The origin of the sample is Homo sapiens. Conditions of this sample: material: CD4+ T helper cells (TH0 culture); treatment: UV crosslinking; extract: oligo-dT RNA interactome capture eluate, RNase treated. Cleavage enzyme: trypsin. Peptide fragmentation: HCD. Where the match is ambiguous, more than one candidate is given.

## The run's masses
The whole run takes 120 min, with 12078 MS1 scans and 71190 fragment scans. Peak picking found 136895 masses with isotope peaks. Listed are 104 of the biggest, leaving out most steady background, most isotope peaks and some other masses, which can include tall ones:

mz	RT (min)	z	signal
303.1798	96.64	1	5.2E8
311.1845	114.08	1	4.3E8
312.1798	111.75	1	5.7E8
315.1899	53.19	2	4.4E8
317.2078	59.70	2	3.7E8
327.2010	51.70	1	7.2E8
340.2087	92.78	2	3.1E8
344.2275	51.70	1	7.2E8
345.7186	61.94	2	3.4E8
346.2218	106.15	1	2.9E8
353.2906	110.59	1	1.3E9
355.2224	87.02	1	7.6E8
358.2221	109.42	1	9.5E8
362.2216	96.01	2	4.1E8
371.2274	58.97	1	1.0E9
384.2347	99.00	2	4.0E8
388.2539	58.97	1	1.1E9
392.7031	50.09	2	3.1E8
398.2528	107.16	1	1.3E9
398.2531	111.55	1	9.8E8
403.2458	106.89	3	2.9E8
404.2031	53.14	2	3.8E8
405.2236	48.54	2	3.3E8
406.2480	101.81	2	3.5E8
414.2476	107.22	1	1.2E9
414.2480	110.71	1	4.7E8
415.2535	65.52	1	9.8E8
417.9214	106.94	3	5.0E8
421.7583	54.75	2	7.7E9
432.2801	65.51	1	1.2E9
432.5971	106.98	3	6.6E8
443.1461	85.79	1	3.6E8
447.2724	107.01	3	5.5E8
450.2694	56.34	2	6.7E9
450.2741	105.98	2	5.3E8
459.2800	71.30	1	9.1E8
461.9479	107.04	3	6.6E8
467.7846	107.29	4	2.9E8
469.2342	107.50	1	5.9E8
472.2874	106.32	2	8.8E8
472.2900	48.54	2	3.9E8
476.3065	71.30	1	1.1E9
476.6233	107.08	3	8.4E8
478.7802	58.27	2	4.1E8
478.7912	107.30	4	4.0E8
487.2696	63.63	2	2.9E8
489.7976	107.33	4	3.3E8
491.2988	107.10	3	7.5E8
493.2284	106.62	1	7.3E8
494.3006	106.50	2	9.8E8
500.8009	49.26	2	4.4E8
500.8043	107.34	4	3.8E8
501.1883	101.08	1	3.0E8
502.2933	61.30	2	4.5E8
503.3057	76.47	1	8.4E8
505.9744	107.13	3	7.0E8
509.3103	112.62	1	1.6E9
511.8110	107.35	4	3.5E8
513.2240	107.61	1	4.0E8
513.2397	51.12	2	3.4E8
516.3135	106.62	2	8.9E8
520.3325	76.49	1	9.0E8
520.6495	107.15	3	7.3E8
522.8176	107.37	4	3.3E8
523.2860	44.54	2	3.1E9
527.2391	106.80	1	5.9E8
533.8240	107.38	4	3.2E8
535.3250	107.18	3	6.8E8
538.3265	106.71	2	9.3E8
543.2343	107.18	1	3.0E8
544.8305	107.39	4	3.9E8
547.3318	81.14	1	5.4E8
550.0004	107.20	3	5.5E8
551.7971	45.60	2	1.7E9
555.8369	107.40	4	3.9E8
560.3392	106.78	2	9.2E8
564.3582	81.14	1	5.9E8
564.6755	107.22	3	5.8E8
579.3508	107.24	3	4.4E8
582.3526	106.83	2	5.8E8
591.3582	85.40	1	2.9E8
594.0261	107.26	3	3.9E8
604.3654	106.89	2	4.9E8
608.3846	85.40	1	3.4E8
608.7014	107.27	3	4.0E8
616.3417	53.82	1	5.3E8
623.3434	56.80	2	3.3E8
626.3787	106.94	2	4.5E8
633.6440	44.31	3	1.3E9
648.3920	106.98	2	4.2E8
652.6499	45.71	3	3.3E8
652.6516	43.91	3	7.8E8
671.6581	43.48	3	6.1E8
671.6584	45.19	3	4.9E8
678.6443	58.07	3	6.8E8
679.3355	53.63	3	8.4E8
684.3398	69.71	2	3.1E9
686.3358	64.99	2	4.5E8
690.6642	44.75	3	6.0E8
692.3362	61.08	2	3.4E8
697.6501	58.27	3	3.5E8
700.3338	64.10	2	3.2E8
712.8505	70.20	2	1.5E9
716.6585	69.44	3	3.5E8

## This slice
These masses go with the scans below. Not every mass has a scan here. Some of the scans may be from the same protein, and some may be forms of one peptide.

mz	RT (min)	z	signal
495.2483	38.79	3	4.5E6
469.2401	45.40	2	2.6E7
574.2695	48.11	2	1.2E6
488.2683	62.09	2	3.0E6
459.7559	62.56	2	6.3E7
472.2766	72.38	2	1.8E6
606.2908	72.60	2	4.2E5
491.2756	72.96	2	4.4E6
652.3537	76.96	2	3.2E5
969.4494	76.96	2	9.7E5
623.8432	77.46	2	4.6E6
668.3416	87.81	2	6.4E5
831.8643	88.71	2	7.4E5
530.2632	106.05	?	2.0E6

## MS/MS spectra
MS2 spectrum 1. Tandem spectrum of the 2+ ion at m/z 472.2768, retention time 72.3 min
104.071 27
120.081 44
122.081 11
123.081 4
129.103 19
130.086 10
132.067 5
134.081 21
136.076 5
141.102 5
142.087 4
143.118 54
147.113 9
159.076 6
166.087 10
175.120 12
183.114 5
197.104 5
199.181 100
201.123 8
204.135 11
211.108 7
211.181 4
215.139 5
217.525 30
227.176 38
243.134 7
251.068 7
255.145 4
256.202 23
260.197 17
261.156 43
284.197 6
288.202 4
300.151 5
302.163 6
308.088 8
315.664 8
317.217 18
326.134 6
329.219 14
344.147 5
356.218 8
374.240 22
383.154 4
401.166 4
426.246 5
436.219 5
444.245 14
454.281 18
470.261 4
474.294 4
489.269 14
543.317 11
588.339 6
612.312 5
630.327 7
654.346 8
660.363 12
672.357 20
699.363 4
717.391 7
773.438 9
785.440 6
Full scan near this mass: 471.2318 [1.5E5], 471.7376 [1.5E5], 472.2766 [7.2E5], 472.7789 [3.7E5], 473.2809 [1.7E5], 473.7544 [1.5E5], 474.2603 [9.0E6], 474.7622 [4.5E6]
Explained peaks:
  129.103 y(1)-H2O
  130.086 y(1)-NH3
  147.113 y(1)
  199.181 a(2)
  227.176 b(2)
  261.156 y(2)
  326.134 internal VED-H2O
  344.147 internal VED
  374.240 y(3)
  489.269 y(4)
  699.363 y(6)-H2O
Candidate sequences:
- LLVEDINK, 0.75

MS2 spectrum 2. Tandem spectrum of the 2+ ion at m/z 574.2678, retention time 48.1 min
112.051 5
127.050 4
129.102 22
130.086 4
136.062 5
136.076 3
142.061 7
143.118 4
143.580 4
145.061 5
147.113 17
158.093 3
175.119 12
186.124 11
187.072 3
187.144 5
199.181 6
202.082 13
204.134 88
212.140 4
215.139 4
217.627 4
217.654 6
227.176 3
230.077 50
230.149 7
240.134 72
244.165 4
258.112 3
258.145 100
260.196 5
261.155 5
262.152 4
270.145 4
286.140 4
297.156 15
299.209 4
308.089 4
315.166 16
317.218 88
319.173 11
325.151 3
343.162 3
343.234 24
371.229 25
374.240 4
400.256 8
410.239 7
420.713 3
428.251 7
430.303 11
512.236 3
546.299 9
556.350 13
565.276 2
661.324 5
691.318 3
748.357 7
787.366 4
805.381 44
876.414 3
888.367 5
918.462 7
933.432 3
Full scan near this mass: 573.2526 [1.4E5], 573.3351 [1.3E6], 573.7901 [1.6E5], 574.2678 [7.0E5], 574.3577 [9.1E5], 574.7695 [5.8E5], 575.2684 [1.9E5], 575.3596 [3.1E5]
Explained peaks:
  145.061 a(1)
  158.093 y(1)-NH3
  175.119 y(1)
  202.082 a(2)
  230.077 b(2)
  240.134 internal LGS-H2O
  258.145 internal LGS
  262.152 y(2)
  315.166 a(3)
  319.173 y(3)
  325.151 b(3)-H2O
  343.162 b(3)
  546.299 y(5)
  661.324 y(6)
  748.357 y(7)
  787.366 y(8)-H2O
  805.381 y(8)
  918.462 y(9)
Candidate sequences:
- D(cam)GLGSDNIGSR, 0.45
- (cam)-DGLGSDNIGSR, 0.25

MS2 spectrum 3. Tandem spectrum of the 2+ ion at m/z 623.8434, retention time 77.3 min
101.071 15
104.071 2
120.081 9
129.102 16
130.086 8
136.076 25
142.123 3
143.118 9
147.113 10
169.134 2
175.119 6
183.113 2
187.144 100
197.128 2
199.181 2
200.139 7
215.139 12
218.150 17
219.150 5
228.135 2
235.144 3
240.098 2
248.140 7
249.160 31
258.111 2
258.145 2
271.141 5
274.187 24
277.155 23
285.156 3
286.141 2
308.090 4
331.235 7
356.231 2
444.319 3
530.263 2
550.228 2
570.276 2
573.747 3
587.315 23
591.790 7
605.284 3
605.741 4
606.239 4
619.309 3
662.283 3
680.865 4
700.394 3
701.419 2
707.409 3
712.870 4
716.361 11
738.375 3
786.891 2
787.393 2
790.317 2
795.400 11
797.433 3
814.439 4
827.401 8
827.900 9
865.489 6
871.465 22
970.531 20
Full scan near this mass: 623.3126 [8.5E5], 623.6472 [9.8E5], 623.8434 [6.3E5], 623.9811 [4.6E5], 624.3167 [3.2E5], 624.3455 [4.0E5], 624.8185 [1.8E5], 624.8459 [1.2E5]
Explained peaks:
  136.076 Imm-Y
  175.119 y(1)
  249.160 a(2)
  271.141 internal VGN
  274.187 y(2)
  277.155 b(2)
  285.156 y(5)-H2O++
  530.263 b(5)-NH3
  587.315 y(5)
  700.394 y(6)
  814.439 y(7)
  871.465 y(8)
  970.531 y(9)
Candidate sequences:
- IYVGNLPTDVR, 0.99

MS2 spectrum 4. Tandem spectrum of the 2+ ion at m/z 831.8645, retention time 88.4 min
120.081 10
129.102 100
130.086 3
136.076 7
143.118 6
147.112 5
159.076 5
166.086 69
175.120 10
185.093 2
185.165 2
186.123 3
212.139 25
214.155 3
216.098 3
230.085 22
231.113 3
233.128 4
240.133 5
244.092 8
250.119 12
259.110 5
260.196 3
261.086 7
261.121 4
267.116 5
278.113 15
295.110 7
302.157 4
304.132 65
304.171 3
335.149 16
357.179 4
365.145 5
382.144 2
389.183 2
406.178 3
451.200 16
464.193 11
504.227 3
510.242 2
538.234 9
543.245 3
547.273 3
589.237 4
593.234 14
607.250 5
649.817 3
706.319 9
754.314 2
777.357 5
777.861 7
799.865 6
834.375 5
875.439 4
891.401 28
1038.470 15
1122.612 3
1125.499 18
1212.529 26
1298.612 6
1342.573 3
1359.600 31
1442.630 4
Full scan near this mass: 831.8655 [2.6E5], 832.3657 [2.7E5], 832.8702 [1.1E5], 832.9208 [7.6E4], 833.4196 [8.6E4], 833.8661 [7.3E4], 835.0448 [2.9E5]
Explained peaks:
  120.081 Imm-F
  129.102 a(1)
  175.120 y(1)
  240.133 b(2)-CH4SO
  267.116 internal M(ox)F-CO
  295.110 internal M(ox)F
  304.132 b(2)
  335.149 y(2)
  382.144 internal M(ox)FS
  451.200 b(3)
  464.193 y(3)
  510.242 a(4)
  538.234 b(4)
  593.234 y(4)
  607.250 b(5)-H2O
  706.319 y(5)
  799.865 parent-CH4SO++
  834.375 y(6)
  891.401 y(7)
  1038.470 y(8)
  1125.499 y(9)
  1212.529 y(10)
  1342.573 y(11)-NH3
  1359.600 y(11)
  1442.630 y(12)-CH4SO
Candidate sequences:
- (cam)-VM(ox)FSSFGQIEEC(cam)R, 0.90

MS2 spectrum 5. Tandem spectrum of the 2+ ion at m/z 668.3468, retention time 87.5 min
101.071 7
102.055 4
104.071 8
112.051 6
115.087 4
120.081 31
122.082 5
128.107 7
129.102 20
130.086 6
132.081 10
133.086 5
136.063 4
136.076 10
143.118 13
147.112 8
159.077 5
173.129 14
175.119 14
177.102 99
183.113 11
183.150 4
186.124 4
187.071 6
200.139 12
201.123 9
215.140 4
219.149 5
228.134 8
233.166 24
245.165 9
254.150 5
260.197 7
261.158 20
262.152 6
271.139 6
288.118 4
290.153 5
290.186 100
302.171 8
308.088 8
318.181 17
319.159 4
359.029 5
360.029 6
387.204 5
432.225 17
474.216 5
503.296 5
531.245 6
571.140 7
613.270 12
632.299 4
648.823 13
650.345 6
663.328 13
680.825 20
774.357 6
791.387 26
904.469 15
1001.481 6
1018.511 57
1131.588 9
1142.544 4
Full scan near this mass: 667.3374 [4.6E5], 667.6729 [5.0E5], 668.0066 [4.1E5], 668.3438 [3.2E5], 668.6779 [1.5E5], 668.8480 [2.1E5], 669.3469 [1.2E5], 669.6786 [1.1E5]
Explained peaks:
  101.071 Imm-Q
  120.081 Imm-F
  173.129 internal LS-CO
  175.119 y(1)
  177.102 a(1)
  183.113 internal LS-H2O
  200.139 internal LN-CO
  201.123 internal LS
  228.134 internal LN
  262.152 y(2)
  290.186 a(2)
  318.181 b(2)
  432.225 b(3)
  503.296 y(4)
  663.328 y(5)
  774.357 y(6)-NH3
  791.387 y(6)
  904.469 y(7)
  1001.481 y(8)-NH3
  1018.511 y(8)
  1131.588 y(9)
Candidate sequences:
- (cam)-FLNIQC(cam)QLSR, 0.80

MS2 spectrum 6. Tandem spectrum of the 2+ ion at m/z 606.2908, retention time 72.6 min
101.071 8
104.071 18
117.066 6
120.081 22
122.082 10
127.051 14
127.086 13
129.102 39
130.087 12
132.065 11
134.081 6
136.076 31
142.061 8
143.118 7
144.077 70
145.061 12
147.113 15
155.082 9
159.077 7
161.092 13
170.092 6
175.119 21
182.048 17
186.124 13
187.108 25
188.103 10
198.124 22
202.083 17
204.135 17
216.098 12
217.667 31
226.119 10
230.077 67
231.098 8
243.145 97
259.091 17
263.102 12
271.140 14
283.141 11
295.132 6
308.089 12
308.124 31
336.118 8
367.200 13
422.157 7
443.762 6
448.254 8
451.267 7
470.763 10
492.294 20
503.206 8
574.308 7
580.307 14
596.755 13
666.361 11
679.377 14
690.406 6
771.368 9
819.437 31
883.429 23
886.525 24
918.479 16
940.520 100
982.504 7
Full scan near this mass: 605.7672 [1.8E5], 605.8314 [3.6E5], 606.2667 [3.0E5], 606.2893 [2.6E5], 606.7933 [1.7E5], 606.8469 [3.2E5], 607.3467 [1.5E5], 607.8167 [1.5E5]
Explained peaks:
  136.076 Imm-Y
  145.061 a(1)
  175.119 y(1)
  202.083 a(2)
  230.077 b(2)
  451.267 y(3)
  580.307 y(4)
  679.377 y(5)
  819.437 y(7)-CH4SO
  883.429 y(7)
  982.504 y(8)
Candidate sequences:
- (cam)-DGVGM(ox)VEYLR, 0.45
- D(cam)GVGM(ox)VEYLR, 0.25

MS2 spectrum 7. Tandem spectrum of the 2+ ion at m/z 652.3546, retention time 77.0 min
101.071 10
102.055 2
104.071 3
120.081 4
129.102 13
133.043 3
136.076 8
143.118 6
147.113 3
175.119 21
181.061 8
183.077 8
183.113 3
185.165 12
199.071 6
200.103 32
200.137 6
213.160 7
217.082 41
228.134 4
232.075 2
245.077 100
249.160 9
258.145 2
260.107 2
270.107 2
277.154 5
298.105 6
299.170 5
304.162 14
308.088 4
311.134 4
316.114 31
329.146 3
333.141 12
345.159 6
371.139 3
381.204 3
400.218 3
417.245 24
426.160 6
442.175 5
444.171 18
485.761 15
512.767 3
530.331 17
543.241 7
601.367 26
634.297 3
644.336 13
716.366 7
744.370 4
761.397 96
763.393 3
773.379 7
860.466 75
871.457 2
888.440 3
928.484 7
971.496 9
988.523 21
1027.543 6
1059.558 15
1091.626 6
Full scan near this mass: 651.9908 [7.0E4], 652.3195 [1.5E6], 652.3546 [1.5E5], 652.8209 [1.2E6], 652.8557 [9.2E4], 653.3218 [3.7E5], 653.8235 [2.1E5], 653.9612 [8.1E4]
Explained peaks:
  136.076 Imm-Y
  175.119 y(1)
  249.160 a(2)
  277.154 b(2)
  644.336 y(5)
  871.457 y(7)
  928.484 y(8)
  1027.543 y(9)
Candidate sequences:
- IYVGNLPTD(cam)VR, 0.35

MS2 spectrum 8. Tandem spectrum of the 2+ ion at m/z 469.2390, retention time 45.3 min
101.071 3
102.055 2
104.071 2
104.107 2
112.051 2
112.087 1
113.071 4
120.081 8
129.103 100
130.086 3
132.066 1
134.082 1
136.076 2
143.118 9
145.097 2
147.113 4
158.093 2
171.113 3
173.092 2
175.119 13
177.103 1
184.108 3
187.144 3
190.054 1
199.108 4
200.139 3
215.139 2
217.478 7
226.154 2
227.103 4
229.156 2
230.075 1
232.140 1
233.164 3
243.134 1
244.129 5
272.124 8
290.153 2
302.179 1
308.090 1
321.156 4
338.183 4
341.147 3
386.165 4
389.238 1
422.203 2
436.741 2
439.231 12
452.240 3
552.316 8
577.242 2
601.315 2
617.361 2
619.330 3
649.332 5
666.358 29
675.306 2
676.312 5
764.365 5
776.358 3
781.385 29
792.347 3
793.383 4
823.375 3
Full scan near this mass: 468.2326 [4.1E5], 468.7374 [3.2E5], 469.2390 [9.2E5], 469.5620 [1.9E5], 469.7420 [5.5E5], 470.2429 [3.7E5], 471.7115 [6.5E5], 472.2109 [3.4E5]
Explained peaks:
  112.087 Imm-R-NH3
  129.103 a(1)
  136.076 Imm-Y
  158.093 y(1)-NH3
  175.119 y(1)
  187.144 internal LT-CO
  215.139 internal LT
  230.075 internal DN
  244.129 a(2)
  272.124 b(2)
  321.156 y(2)-NH3
  338.183 y(2)
  386.165 b(3)
  422.203 y(3)-NH3
  439.231 y(3)
  552.316 y(4)
  649.332 y(5)-NH3
  666.358 y(5)
  764.365 y(6)-NH3
  781.385 y(6)
Candidate sequences:
- (cam)-VDNLTYR, 0.90

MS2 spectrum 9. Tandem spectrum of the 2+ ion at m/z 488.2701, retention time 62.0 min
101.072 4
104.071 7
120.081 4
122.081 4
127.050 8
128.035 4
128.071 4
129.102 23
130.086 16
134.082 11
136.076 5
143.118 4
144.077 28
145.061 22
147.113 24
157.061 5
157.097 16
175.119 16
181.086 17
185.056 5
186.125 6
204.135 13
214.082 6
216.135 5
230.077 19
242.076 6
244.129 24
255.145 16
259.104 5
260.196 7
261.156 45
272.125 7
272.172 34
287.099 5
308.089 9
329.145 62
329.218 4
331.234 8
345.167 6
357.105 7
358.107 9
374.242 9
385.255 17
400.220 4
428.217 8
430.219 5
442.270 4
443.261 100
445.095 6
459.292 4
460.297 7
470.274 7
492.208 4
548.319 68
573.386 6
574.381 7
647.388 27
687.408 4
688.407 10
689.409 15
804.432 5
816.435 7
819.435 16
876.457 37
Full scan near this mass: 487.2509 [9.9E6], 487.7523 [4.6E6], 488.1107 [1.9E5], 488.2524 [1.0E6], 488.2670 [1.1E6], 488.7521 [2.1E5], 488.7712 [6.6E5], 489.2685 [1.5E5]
Explained peaks:
  129.102 a(2)
  136.076 Imm-Y
  157.097 b(2)
  175.119 y(1)
  255.145 y(2)-NH3
  272.172 y(2)
  329.145 b(3)
  385.255 y(3)
  400.220 a(4)
  428.217 b(4)
  430.219 y(7)-NH3++
  492.208 internal GD(cam)VY
  548.319 y(4)
  647.388 y(5)
  819.435 y(6)
  876.457 y(7)
Candidate sequences:
- VGD(cam)VYIPR, 0.85

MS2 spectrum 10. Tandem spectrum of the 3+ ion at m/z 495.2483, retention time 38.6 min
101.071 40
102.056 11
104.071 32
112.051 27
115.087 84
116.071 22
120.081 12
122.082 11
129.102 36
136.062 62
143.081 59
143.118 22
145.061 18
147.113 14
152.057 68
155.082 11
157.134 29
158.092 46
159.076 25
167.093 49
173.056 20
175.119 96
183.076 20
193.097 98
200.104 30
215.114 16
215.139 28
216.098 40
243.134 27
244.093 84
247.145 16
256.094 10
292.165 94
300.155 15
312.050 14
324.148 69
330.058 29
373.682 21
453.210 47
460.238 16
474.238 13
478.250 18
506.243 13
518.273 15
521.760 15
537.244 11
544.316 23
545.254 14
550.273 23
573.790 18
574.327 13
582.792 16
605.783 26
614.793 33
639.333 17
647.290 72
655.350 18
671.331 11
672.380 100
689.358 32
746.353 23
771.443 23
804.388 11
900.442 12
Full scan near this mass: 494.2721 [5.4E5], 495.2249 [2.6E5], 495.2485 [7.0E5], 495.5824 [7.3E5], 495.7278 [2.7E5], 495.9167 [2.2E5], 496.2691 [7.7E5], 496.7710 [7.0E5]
Explained peaks: no assignments
Candidate sequences: no confident match

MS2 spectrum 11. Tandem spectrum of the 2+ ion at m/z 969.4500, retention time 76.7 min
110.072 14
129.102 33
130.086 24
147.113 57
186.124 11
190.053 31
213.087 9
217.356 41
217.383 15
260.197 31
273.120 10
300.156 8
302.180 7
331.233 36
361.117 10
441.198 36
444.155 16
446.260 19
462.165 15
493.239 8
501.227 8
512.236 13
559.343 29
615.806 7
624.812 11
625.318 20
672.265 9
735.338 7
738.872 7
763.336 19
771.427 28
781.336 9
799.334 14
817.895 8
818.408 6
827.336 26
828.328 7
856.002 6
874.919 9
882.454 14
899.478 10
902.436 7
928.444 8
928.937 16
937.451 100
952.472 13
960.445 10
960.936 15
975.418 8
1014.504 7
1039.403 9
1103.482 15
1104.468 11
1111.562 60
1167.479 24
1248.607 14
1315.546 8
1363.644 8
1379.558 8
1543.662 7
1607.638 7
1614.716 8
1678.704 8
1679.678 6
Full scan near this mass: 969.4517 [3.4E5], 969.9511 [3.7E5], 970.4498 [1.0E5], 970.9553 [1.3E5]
Explained peaks:
  110.072 Imm-H
  129.102 y(1)-H2O
  130.086 y(1)-NH3
  147.113 y(1)
  190.053 b(1)
  213.087 internal PD
  260.197 y(2)
  273.120 internal NGT
  300.156 internal LDA
  331.233 y(3)
  361.117 b(3)
  441.198 internal PDLD
  444.155 b(4)-H2O
  446.260 y(4)
  462.165 b(4)
  512.236 internal PDLDA
  559.343 y(5)
  615.806 y(11)-H2O++
  624.812 y(11)++
  625.318 internal PDLDAI
  672.265 b(6)-H2O
  738.872 y(13)++
  763.336 b(7)-CH4SO
  771.427 y(7)
  799.334 a(7)
  817.895 y(15)++
  827.336 b(7)
  874.919 y(16)++
  882.454 y(8)-NH3
  899.478 y(8)
  937.451 parent-CH4SO++
  960.445 parent-H2O++
  960.936 parent-NH3++
  975.418 b(9)-CH4SO
  1014.504 y(9)
  1039.403 b(9)
  1111.562 y(10)
  1167.479 b(10)
  1248.607 y(11)
  1315.546 b(12)-CH4SO
  1363.644 y(12)
  1379.558 b(12)
  1543.662 b(14)-CH4SO
  1607.638 b(14)
  1678.704 b(15)
Candidate sequences:
- (ac)-M(ox)NGTLDHPDQPDLDAIK, 0.99

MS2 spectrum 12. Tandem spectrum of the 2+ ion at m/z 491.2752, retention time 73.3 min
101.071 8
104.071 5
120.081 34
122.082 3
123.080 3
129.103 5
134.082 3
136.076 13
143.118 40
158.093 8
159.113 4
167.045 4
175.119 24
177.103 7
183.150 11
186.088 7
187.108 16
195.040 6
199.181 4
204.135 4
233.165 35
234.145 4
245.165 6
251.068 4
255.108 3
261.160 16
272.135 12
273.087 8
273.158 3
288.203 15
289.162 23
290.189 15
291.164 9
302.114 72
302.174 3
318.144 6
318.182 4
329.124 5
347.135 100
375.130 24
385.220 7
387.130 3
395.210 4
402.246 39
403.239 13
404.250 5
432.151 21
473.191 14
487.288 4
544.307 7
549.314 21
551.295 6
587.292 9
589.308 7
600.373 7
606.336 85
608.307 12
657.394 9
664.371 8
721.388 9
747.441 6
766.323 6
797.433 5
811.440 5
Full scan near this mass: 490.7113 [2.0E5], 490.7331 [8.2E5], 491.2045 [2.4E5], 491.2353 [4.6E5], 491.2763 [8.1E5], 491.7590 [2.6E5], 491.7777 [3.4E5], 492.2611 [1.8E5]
Explained peaks: no assignments
Candidate sequences: no reliable match

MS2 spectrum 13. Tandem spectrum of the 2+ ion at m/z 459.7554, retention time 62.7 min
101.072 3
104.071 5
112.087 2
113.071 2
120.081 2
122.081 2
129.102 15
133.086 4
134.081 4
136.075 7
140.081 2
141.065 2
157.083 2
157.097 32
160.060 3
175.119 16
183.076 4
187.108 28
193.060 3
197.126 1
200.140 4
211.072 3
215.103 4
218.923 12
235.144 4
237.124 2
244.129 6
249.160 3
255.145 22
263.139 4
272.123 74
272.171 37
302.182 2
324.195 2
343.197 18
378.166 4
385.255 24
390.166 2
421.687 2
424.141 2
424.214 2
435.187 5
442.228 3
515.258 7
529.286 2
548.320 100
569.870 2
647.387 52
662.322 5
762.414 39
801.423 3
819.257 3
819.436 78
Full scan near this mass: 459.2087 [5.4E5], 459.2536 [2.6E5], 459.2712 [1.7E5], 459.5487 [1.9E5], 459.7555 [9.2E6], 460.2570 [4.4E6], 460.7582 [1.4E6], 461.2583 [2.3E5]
Relative to scan 9, the neutral mass is about 57.03 Da lighter. Shared peaks include that scan's b(2), y(1), y(2), y(3), y(4) and y(5). Moved by the same mass: scan 9's b(3) to 272.123, y(6) to 762.414, y(7) to 819.436.
Explained peaks:
  112.087 Imm-R-NH3
  129.102 a(2)
  136.075 Imm-Y
  157.097 b(2)
  175.119 y(1)
  187.108 internal DV-CO
  215.103 internal DV
  235.144 internal VY-CO
  244.129 a(3)
  255.145 y(2)-NH3
  263.139 internal VY
  272.123 b(3)
  272.171 y(2)
  324.195 y(5)++
  378.166 internal DVY
  385.255 y(3)
  435.187 internal GDVY
  548.320 y(4)
  647.387 y(5)
  762.414 y(6)
  801.423 y(7)-H2O
  819.436 y(7)
Candidate sequences:
- VGDVYIPR, 0.99

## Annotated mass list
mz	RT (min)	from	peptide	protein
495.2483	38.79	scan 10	unknown	-
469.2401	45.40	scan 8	(cam)-VDNLTYR	SRSF2 (or a close relative)
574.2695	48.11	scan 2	D(cam)GLGSDNIGSR (only a guess)	RBM10, if the peptide is right
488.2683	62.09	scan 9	VGD(cam)VYIPR	SRSF2 (or a close relative)
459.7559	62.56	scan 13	VGDVYIPR	SRSF2 (or a close relative)
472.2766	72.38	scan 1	LLVEDINK (uncertain)	-
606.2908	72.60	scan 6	(cam)-DGVGM(ox)VEYLR (only a guess)	SRSF9, if the peptide is right
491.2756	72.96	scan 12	unknown	-
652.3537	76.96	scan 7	IYVGNLPTD(cam)VR (only a guess)	SRSF9, if the peptide is right
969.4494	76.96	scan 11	(ac)-M(ox)NGTLDHPDQPDLDAIK	CELF1
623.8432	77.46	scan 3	IYVGNLPTDVR	SRSF9
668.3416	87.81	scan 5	(cam)-FLNIQC(cam)QLSR (uncertain)	ERI1, if the peptide is right
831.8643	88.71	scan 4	(cam)-VM(ox)FSSFGQIEEC(cam)R	CELF1
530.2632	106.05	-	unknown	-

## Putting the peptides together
- Scans 4 and 11: 2 peptides of CUGBP Elav-like family member 1 (CELF1, Q92879). These scans cover residues 1-17 and 126-138 of its 486 residues.
- Scans 8, 9 and 13: 2 peptides of Serine/arginine-rich splicing factor 2 (SRSF2, Q01130). These scans cover residues 18-24 and 40-47 of its 221 residues. Each could also come from a close relative.